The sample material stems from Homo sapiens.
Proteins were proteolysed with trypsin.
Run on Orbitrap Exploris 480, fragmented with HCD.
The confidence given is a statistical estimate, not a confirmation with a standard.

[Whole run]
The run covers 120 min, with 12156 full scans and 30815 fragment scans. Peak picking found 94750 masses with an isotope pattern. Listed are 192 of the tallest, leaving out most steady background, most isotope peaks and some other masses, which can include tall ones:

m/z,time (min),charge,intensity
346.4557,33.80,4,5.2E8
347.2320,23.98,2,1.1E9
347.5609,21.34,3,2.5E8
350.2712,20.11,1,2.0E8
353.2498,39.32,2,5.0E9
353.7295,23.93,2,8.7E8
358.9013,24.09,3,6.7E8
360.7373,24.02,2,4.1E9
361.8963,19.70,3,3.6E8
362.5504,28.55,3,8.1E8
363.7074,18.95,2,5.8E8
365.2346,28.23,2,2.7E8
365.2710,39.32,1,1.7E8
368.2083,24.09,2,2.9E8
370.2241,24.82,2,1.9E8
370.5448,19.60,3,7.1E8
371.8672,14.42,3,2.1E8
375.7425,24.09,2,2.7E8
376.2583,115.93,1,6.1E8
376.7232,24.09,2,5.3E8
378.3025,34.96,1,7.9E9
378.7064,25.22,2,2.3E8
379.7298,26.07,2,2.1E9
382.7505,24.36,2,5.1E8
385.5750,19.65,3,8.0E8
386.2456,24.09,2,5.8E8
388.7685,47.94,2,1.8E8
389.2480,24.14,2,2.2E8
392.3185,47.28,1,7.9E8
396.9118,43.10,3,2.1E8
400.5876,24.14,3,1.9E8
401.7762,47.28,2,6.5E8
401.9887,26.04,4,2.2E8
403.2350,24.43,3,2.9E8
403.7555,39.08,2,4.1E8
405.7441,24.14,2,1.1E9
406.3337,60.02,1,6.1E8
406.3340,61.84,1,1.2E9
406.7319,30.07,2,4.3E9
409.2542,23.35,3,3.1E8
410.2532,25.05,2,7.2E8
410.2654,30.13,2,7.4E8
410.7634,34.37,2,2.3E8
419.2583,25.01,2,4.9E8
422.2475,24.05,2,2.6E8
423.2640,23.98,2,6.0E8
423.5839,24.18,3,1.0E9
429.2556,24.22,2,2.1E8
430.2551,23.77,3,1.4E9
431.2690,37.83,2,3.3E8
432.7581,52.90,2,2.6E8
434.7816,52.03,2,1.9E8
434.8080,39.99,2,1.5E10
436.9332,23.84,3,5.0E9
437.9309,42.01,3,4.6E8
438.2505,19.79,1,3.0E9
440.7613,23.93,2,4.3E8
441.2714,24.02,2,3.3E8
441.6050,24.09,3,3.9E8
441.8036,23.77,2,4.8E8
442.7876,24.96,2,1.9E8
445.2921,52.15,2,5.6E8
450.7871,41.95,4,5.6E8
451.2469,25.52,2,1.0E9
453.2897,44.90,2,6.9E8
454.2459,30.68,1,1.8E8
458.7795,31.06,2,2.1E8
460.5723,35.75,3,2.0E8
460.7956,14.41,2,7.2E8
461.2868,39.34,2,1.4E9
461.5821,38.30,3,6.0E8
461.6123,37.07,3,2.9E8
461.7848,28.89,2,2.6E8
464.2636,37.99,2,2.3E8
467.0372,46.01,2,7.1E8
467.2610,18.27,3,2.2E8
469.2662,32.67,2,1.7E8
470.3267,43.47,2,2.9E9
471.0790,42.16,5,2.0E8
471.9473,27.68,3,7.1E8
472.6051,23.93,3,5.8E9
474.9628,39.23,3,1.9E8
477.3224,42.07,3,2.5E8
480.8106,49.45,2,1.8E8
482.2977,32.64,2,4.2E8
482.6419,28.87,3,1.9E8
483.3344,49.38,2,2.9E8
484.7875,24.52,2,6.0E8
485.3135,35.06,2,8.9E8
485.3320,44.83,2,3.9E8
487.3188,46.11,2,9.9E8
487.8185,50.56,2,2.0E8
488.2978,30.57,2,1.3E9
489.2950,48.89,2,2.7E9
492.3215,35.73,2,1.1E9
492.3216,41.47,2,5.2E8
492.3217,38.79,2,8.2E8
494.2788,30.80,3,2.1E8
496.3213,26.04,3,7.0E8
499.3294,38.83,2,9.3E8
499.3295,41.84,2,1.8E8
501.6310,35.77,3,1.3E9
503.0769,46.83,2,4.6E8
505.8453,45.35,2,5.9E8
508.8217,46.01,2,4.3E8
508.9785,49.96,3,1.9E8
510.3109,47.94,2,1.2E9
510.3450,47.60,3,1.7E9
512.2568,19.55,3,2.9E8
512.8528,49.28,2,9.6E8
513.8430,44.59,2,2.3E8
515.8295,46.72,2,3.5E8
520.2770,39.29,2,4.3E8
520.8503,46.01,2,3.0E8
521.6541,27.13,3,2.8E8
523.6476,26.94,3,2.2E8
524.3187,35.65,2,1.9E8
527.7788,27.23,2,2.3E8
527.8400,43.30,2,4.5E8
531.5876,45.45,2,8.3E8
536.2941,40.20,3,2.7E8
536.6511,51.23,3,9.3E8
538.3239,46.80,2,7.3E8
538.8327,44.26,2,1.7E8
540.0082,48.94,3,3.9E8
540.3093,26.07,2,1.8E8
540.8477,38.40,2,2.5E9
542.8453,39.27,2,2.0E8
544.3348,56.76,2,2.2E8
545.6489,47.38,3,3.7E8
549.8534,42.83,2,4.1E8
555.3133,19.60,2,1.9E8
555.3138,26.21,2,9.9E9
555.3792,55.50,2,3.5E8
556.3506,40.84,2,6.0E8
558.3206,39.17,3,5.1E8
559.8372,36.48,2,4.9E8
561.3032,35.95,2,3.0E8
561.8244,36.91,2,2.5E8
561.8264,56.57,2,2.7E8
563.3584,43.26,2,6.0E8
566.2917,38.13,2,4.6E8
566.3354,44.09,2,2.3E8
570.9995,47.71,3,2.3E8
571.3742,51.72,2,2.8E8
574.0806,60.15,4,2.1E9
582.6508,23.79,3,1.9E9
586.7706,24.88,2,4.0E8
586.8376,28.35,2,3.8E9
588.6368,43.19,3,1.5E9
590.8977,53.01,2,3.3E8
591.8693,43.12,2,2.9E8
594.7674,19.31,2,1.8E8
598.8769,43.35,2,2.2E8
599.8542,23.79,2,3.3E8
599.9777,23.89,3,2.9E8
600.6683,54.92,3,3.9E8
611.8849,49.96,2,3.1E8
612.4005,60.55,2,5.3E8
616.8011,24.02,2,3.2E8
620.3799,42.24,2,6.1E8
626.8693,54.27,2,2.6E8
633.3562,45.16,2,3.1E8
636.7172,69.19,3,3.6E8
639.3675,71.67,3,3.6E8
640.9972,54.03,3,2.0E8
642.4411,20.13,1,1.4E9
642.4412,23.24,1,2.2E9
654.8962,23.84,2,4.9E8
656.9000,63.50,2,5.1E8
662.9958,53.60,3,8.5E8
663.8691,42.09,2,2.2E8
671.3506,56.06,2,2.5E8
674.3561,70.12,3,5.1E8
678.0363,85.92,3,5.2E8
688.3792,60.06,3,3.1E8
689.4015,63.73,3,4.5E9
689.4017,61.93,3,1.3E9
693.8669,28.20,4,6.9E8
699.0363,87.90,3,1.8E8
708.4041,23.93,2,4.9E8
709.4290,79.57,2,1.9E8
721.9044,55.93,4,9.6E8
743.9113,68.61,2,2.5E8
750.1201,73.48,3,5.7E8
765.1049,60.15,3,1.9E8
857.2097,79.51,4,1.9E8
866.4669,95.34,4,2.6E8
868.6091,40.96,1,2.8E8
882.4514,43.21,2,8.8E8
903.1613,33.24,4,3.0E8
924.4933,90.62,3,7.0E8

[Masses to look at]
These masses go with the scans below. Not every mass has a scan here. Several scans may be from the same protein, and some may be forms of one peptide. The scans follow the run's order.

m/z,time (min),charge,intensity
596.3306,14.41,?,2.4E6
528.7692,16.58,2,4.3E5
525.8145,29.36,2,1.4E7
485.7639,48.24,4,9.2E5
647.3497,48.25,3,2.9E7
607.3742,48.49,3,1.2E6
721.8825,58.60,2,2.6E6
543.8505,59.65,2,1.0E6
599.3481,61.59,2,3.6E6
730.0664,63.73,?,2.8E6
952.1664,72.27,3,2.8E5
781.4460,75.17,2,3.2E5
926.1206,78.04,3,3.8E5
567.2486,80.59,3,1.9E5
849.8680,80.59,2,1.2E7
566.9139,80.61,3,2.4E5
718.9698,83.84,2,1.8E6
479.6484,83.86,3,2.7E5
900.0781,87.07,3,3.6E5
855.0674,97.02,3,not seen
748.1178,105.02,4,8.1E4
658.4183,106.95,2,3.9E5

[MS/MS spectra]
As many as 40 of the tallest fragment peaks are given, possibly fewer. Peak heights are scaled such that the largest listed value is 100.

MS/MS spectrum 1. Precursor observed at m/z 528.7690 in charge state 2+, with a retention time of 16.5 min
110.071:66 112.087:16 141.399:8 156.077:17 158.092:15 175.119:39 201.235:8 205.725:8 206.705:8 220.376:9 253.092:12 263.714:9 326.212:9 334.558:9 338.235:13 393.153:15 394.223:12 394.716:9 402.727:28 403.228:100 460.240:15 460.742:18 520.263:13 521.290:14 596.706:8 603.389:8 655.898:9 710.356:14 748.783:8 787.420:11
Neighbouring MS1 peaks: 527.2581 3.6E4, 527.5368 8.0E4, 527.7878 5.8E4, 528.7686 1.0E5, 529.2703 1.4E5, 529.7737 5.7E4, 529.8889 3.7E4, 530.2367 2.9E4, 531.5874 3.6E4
Top candidate: no reliable match

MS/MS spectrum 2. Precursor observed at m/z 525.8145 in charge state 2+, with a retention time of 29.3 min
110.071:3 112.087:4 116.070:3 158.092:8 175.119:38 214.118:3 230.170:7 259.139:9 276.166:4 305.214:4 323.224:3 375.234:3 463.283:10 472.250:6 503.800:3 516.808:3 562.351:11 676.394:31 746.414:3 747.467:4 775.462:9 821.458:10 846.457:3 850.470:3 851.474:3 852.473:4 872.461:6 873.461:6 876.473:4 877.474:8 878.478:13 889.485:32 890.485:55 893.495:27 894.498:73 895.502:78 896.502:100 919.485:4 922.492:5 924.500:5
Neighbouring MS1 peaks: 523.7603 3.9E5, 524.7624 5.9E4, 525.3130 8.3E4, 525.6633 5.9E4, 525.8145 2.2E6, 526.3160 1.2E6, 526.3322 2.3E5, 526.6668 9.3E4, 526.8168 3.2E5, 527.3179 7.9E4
Top candidate: [+304.2071]-GTVNVTR
Assignment confidence: 99%
Next best: none
Protein: cGMP-dependent protein kinase 1 (PRKG1, Q13976)
Identified fragments:
m/z 175.119: y1
m/z 676.394: b4
m/z 562.351: b3
m/z 463.283: b2
m/z 259.139: y2-NH3
m/z 775.462: b5
m/z 158.092: y1-NH3
m/z 472.250: y4-NH3
m/z 276.166: y2
m/z 747.467: a5
m/z 112.087: imm R-NH3
m/z 305.214: intact tag
m/z 516.808: precursor-H2O++
m/z 375.234: y3

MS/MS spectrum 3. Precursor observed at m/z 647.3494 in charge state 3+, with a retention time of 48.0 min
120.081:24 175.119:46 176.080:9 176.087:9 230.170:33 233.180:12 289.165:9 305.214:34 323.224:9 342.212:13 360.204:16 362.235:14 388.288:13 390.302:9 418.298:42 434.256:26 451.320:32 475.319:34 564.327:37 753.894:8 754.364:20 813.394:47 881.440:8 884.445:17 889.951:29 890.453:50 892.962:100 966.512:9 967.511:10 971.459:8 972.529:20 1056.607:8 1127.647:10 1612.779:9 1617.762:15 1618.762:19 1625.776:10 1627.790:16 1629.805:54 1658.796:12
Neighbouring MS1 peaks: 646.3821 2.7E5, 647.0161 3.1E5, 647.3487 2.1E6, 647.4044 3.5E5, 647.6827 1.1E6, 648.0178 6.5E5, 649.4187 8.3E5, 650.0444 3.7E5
Top candidate: [+304.2071]-EYTDASFTNRK[+304.2071]
Assignment confidence: 99%
Next best: none
Protein: Ceruloplasmin (CP, P00450)
Identified fragments:
m/z 813.394: b4
m/z 564.327: y7++
m/z 305.214: intact tag
m/z 451.320: y1
m/z 434.256: b1
m/z 120.081: imm F
m/z 1127.647: y7
m/z 753.894: y10++
m/z 1056.607: y6
m/z 971.459: b6

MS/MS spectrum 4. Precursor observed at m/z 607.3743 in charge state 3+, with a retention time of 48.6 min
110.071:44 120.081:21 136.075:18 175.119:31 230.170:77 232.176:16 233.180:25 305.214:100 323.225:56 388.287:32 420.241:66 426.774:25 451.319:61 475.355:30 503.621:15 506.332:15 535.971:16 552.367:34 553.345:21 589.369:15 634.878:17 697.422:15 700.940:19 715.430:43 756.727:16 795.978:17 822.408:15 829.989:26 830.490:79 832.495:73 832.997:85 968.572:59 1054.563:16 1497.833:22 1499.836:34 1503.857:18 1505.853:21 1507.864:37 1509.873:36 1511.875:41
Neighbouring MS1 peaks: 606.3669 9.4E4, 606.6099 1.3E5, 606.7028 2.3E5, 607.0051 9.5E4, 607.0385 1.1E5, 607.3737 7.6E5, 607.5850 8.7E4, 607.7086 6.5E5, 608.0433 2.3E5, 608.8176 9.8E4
Top candidate: [+304.2071]-DK[+304.2071]FLQEK[+304.2071]
Assignment confidence: 30%
Next best: [+304.2071]-NK[+304.2071]PGVYTK[+304.2071] via the M+1 peak, probability 25%
The fragments do not clearly separate these candidates.
Protein: Polyamine-modulated factor 1-binding protein 1 (PMFBP1, Q8TBY8), if the peptide is right
Identified fragments (top candidate):
m/z 305.214: intact tag
m/z 420.241: b1
m/z 451.319: y1
m/z 968.572: y5
m/z 426.774: b2++
m/z 120.081: imm F
m/z 700.940: y6++

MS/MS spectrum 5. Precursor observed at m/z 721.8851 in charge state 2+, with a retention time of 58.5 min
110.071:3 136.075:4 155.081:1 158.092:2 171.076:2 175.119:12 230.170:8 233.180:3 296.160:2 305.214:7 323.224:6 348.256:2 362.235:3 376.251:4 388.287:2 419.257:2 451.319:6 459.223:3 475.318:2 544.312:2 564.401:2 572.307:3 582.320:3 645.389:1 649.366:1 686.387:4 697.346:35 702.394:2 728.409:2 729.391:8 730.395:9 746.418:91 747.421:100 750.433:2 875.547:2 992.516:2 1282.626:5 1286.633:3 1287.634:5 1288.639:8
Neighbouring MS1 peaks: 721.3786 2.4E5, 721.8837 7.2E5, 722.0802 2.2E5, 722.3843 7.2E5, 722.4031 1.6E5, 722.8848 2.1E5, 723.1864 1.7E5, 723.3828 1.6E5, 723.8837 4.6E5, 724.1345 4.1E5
Top candidate: [+304.2071]-GGYDPPTYIR
Assignment confidence: 99%
Next best: none
Protein: Cell migration-inducing and hyaluronan-binding protein (CEMIP, Q8WUJ3)
Identified fragments:
m/z 746.418: y6
m/z 697.346: b4
m/z 175.119: y1
m/z 729.391: y6-NH3
m/z 305.214: intact tag
m/z 136.075: imm Y
m/z 362.235: b1
m/z 459.223: int. PPTY
m/z 572.307: int. PPTYI
m/z 582.320: b3
m/z 728.409: y6-H2O
m/z 296.160: int. PPT
m/z 419.257: b2
m/z 158.092: y1-NH3
m/z 649.366: y5

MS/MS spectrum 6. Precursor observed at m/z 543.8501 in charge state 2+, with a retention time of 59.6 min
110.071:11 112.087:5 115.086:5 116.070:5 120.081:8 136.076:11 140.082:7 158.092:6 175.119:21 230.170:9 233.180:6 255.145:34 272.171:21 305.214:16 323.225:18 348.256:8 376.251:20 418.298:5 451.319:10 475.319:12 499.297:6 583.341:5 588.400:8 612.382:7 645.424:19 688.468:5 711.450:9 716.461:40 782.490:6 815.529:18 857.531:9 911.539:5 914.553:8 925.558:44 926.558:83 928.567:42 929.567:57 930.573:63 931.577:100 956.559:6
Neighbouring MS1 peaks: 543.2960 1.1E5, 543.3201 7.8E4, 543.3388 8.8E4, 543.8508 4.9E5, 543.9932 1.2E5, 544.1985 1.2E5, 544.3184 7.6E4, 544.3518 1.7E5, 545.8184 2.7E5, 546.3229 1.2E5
Top candidate: [+304.2071]-AVLGAVPR
Assignment confidence: 99%
Next best: none
Protein: Alpha-N-acetylglucosaminidase (NAGLU, P54802)
Identified fragments:
m/z 716.461: b5
m/z 255.145: y2-NH3
m/z 272.171: y2
m/z 175.119: y1
m/z 376.251: b1
m/z 645.424: b4
m/z 815.529: b6
m/z 305.214: intact tag
m/z 475.319: b2
m/z 711.450: y7
m/z 348.256: a1
m/z 588.400: b3
m/z 612.382: y6
m/z 158.092: y1-NH3
m/z 499.297: y5
m/z 688.468: a5
m/z 112.087: imm R-NH3

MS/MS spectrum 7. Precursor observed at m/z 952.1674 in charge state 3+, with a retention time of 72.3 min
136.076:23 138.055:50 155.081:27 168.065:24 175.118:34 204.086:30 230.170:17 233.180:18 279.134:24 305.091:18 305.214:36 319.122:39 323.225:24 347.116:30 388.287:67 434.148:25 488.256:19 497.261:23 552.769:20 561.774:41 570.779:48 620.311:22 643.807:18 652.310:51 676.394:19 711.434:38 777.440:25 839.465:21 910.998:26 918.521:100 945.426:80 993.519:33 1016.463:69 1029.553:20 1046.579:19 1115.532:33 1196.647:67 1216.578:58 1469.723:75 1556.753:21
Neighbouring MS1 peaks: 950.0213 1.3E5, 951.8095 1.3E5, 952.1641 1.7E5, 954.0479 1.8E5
Top candidate: none found

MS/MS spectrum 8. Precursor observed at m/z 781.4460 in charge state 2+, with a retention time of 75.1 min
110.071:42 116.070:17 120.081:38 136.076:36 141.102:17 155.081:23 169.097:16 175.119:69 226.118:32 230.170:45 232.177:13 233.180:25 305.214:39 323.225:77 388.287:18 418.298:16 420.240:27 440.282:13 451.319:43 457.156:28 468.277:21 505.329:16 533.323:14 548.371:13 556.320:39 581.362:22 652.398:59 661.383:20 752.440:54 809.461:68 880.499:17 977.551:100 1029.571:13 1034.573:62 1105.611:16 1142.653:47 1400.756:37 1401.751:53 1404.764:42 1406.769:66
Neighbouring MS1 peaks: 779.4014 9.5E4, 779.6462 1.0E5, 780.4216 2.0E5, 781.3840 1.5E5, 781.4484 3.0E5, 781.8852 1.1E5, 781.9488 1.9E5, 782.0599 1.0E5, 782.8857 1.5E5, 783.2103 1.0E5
Top candidate: [+304.2071]-DIQVASNEILR
Assignment confidence: 90%
Next best: none
Protein: Ectonucleoside triphosphate diphosphohydrolase 1 (ENTPD1, P49961)
Identified fragments:
m/z 175.119: y1
m/z 1142.653: y10
m/z 305.214: intact tag
m/z 420.240: b1
m/z 661.383: b3
m/z 505.329: a2
m/z 533.323: b2
m/z 1029.571: y9

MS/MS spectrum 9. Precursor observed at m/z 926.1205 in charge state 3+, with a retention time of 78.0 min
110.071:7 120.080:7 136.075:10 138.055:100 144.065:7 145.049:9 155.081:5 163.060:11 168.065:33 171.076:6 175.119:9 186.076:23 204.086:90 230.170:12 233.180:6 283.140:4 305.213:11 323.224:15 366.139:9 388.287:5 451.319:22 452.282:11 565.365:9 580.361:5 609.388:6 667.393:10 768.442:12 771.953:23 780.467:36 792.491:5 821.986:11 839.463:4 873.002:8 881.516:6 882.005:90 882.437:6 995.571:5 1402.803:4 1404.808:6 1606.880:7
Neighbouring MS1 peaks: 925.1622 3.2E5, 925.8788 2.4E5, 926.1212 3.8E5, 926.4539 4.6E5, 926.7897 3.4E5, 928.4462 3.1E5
Top candidate: [+304.2071]-FLN[+1216.4229]LTSEK[+304.2071]
Assignment confidence: 90%
Next best: none
Protein: Ectonucleoside triphosphate diphosphohydrolase 1 (ENTPD1, P49961)
Identified fragments:
m/z 138.055: HexNAc fragment
m/z 204.086: HexNAc
m/z 882.005: Y1++
m/z 780.467: Y0++
m/z 168.065: HexNAc-2H2O
m/z 186.076: HexNAc-H2O
m/z 451.319: y1
m/z 768.442: y4
m/z 452.282: b1
m/z 305.213: intact tag
m/z 667.393: y3
m/z 366.139: HexHexNAc
m/z 565.365: b2
m/z 120.080: imm F
m/z 144.065: HexNAc fragment
m/z 580.361: y2
m/z 792.491: b4
m/z 995.571: y6

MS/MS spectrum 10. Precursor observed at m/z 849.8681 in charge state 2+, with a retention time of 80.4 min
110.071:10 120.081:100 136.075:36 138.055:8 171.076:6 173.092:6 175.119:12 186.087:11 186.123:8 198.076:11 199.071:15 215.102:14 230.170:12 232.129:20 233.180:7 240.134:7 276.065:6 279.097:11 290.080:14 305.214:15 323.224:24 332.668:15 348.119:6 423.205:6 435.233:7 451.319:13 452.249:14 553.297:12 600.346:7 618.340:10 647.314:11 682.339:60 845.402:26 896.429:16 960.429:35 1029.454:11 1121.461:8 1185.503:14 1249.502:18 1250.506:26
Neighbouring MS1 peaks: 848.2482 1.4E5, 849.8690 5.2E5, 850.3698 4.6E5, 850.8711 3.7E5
Top candidate: [+304.2071]-M[+15.9949]TEYDC[+57.0215]EFANV
Assignment confidence: 99%
Next best: none
Protein: Dermatopontin (DPT, Q07507)
Identified fragments:
m/z 120.081: imm F
m/z 682.339: b3
m/z 136.075: imm Y
m/z 960.429: b5
m/z 845.402: b4
m/z 1250.506: b7 isotope
m/z 232.129: y2
m/z 1249.502: b7
m/z 896.429: b5-CH4SO
m/z 305.214: intact tag
m/z 215.102: y2-NH3
m/z 290.080: int. C[+57.0215]E
m/z 452.249: b1
m/z 1185.503: b7-CH4SO
m/z 553.297: b2
m/z 186.087: int. AN
m/z 279.097: int. YD
m/z 618.340: b3-CH4SO
m/z 276.065: int. DC[+57.0215]

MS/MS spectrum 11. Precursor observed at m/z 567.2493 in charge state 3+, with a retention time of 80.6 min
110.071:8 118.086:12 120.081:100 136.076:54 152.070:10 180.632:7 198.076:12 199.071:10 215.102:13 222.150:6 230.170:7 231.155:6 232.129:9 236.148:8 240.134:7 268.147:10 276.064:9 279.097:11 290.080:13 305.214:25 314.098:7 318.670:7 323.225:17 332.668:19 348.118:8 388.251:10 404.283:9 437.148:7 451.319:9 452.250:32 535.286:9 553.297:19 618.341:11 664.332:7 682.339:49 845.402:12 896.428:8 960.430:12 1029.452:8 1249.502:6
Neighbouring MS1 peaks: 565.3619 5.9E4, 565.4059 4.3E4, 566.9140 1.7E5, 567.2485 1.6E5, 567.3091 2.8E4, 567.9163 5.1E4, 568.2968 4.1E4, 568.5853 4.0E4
Top candidate: [+304.2071]-M[+15.9949]TEYDC[+57.0215]EFANV via the M+1 peak
Assignment confidence: 99%
Next best: none
Protein: Dermatopontin (DPT, Q07507)
Identified fragments:
m/z 120.081: imm F
m/z 136.076: imm Y
m/z 682.339: b3
m/z 452.250: b1
m/z 305.214: intact tag
m/z 553.297: b2
m/z 290.080: int. C[+57.0215]E
m/z 215.102: y2-NH3
m/z 960.430: b5
m/z 845.402: b4
m/z 118.086: y1
m/z 618.341: b3-CH4SO
m/z 279.097: int. YD
m/z 535.286: b2-H2O
m/z 232.129: y2
m/z 276.064: int. DC[+57.0215]
m/z 896.428: b5-CH4SO
m/z 664.332: b3-H2O
m/z 437.148: int. C[+57.0215]EF
m/z 1249.502: b7

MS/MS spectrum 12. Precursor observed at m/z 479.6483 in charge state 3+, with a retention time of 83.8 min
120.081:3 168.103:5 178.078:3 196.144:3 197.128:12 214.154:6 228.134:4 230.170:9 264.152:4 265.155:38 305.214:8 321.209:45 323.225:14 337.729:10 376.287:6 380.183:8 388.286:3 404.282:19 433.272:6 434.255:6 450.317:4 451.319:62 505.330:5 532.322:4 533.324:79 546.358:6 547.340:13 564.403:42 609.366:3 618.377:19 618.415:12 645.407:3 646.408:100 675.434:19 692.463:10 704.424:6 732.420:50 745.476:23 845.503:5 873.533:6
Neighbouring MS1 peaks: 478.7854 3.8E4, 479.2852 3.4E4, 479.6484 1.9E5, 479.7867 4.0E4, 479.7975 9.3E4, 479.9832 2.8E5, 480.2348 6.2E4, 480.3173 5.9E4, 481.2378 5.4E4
Top candidate: [+304.2071]-VELVQLK[+304.2071]
Assignment confidence: 98%
Next best: none
Protein: cGMP-dependent protein kinase 1 (PRKG1, Q13976)
Identified fragments:
m/z 646.408: b3
m/z 533.324: b2
m/z 451.319: y1
m/z 564.403: y2
m/z 745.476: b4
m/z 404.282: b1
m/z 675.434: y3-NH3
m/z 618.415: a3
m/z 692.463: y3
m/z 305.214: intact tag
m/z 873.533: b5
m/z 376.287: a1
m/z 505.330: a2
m/z 228.134: int. VQ

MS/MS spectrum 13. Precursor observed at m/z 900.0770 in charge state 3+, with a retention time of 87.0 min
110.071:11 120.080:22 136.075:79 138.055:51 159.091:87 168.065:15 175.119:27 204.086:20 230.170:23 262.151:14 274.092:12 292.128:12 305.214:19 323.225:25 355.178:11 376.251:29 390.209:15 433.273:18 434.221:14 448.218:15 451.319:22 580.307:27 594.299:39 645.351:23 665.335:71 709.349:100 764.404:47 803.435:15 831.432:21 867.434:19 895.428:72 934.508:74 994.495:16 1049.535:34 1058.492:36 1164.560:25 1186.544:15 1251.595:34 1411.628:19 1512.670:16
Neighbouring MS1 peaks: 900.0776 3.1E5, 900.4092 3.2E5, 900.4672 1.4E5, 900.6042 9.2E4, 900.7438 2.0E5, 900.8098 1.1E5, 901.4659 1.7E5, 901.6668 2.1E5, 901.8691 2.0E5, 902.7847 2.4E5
Top candidate: [+304.2071]-AGM[+15.9949]EWYQTC[+57.0215]SN[+0.9840]N[+0.9840]GLVAGFQSR
Assignment confidence: 99%
Next best: none
Protein: Dermatopontin (DPT, Q07507)
Identified fragments:
m/z 709.349: b4
m/z 159.091: imm W
m/z 136.075: imm Y
m/z 934.508: y9
m/z 895.428: b5
m/z 665.335: y6
m/z 764.404: y7
m/z 594.299: y5
m/z 1058.492: b6
m/z 1049.535: y10
m/z 1251.595: y12
m/z 376.251: b1
m/z 580.307: b3
m/z 175.119: y1
m/z 1164.560: y11
m/z 645.351: b4-CH4SO
m/z 120.080: imm F
m/z 831.432: b5-CH4SO
m/z 867.434: a5
m/z 1411.628: y13
m/z 305.214: intact tag
m/z 433.273: b2
m/z 994.495: b6-CH4SO
m/z 1512.670: y14
m/z 390.209: y3
m/z 1186.544: b7
m/z 262.151: y2
m/z 292.128: int. YQ

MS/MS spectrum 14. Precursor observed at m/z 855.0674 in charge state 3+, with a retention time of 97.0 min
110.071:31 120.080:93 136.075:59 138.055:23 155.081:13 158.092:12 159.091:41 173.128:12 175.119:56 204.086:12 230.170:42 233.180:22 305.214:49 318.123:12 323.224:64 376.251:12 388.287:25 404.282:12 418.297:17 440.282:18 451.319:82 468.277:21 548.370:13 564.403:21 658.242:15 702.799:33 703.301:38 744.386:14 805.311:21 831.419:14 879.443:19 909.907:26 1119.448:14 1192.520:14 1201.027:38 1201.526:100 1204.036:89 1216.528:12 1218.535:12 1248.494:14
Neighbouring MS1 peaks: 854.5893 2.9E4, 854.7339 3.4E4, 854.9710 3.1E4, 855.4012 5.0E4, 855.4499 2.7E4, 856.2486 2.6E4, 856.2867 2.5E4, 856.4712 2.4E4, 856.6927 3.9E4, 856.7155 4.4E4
Top candidate: [+304.2071]-YFESVLDREWQFYC[+57.0215]C[+57.0215]R via the M+1 peak
Assignment confidence: 99%
Next best: none
Protein: Dermatopontin (DPT, Q07507)
Identified fragments:
m/z 120.080: imm F
m/z 136.075: imm Y
m/z 175.119: y1
m/z 305.214: intact tag
m/z 159.091: imm W
m/z 703.301: y9++ isotope
m/z 702.799: y9++
m/z 909.907: y13++
m/z 468.277: b1
m/z 805.311: y5
m/z 879.443: b11++
m/z 440.282: a1
m/z 658.242: y4
m/z 1119.448: y7
m/z 1248.494: y8
m/z 744.386: b3
m/z 831.419: b4
m/z 318.123: y2-NH3
m/z 158.092: y1-NH3

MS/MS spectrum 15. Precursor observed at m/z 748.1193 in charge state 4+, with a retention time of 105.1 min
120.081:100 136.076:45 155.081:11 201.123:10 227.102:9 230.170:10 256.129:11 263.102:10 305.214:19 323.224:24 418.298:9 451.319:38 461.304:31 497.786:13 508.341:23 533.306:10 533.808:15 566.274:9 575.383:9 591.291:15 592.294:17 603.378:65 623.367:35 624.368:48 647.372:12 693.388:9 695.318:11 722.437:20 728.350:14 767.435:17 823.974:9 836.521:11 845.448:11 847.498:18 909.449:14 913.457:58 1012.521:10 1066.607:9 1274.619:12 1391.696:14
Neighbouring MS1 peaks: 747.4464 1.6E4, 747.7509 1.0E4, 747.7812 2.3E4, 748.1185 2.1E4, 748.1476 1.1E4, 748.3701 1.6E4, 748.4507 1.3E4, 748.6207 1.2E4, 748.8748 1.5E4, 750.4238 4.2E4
Top candidate: [+304.2071]-GVYSSDVFDIFPGTYQTLEM[+15.9949]FPR
Assignment confidence: 90%
Next best: none
Protein: Ceruloplasmin (CP, P00450)
Identified fragments:
m/z 120.081: imm F
m/z 913.457: b6
m/z 624.368: b3
m/z 136.076: imm Y
m/z 461.304: b2
m/z 305.214: intact tag
m/z 728.350: y12++
m/z 1391.696: y12-CH4SO
m/z 909.449: y7
m/z 1274.619: b9
m/z 845.448: y7-CH4SO
m/z 695.318: y5
m/z 155.081: int. PG
m/z 256.129: int. PGT
m/z 263.102: int. FD
m/z 1012.521: b7
m/z 566.274: y4
m/z 693.388: b4-H2O
Likely also present: [+304.2071]-QGIPFFAQVLLVDGK[+304.2071], charge 3, m/z 747.45; its peaks: y1 451.319, y2 508.341, b3 603.378, y3 623.367, y4 722.437, b5 847.498

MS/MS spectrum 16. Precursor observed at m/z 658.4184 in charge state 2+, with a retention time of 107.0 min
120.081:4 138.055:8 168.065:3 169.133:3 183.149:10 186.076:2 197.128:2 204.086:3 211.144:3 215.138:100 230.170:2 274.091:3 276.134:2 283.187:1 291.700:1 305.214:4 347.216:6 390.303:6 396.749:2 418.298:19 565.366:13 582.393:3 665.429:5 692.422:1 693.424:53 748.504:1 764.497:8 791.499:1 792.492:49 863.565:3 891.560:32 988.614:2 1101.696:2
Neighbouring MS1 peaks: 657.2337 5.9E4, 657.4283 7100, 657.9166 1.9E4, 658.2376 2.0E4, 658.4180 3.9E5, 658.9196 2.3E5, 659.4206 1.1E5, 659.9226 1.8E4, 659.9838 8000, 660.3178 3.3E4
Top candidate: [+304.2071]-IFQVVPIPV
Assignment confidence: 99%
Next best: none
Protein: Cell migration-inducing and hyaluronan-binding protein (CEMIP, Q8WUJ3)
Identified fragments:
m/z 215.138: y2
m/z 693.424: b3
m/z 792.492: b4
m/z 891.560: b5
m/z 418.298: b1
m/z 565.366: b2
m/z 183.149: int. PI-CO
m/z 764.497: a4
m/z 390.303: a1
m/z 665.429: a3
m/z 120.081: imm F
m/z 305.214: intact tag
m/z 211.144: int. PI
m/z 863.565: a5
m/z 276.134: int. FQ
m/z 1101.696: b7
m/z 197.128: y2-H2O
m/z 988.614: b6

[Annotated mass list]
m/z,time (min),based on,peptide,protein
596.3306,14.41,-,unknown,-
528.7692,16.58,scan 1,unknown,-
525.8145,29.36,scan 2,[+304.2071]-GTVNVTR,PRKG1
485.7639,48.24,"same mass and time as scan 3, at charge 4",[+304.2071]-EYTDASFTNRK[+304.2071],CP
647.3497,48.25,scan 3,[+304.2071]-EYTDASFTNRK[+304.2071],CP
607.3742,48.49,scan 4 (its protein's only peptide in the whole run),[+304.2071]-DK[+304.2071]FLQEK[+304.2071] (only a guess),"PMFBP1, if the peptide is right (rests on one peptide)"
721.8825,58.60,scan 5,[+304.2071]-GGYDPPTYIR,CEMIP
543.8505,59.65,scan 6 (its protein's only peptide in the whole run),[+304.2071]-AVLGAVPR,NAGLU (rests on one peptide)
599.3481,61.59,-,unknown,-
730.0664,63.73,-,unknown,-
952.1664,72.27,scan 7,unknown,-
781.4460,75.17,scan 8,[+304.2071]-DIQVASNEILR,ENTPD1
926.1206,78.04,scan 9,[+304.2071]-FLN[+1216.4229]LTSEK[+304.2071],ENTPD1
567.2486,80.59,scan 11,[+304.2071]-M[+15.9949]TEYDC[+57.0215]EFANV via the M+1 peak,DPT
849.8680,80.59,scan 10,[+304.2071]-M[+15.9949]TEYDC[+57.0215]EFANV,DPT
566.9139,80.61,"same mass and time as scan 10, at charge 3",[+304.2071]-M[+15.9949]TEYDC[+57.0215]EFANV,DPT
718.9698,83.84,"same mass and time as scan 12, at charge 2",[+304.2071]-VELVQLK[+304.2071],PRKG1
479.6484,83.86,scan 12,[+304.2071]-VELVQLK[+304.2071],PRKG1
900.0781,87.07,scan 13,[+304.2071]-AGM[+15.9949]EWYQTC[+57.0215]SN[+0.9840]N[+0.9840]GLVAGFQSR,DPT
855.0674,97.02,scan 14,[+304.2071]-YFESVLDREWQFYC[+57.0215]C[+57.0215]R via the M+1 peak,DPT
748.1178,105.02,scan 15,[+304.2071]-GVYSSDVFDIFPGTYQTLEM[+15.9949]FPR,CP
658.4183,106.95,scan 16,[+304.2071]-IFQVVPIPV,CEMIP

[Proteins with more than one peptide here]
- Scans 2 and 12: 2 peptides of cGMP-dependent protein kinase 1 (PRKG1, Q13976). These scans cover residues 264-270 and 374-380 of its 671 residues.
- Scans 3 and 15: 2 peptides of Ceruloplasmin (CP, P00450). These scans cover residues 427-437 and 1009-1031 of its 1065 residues.
- Scans 5 and 16: 2 peptides of Cell migration-inducing and hyaluronan-binding protein (CEMIP, Q8WUJ3). These scans cover residues 569-578 and 1347-1355 of its 1361 residues.
- Scans 8 and 9: 2 peptides of Ectonucleoside triphosphate diphosphohydrolase 1 (ENTPD1, P49961). These scans cover residues 269-279 and 369-376 of its 510 residues.
- Scans 10, 11, 13 and 14: 3 peptides of Dermatopontin (DPT, Q07507). These scans cover residues 98-134 and 191-201 of its 201 residues.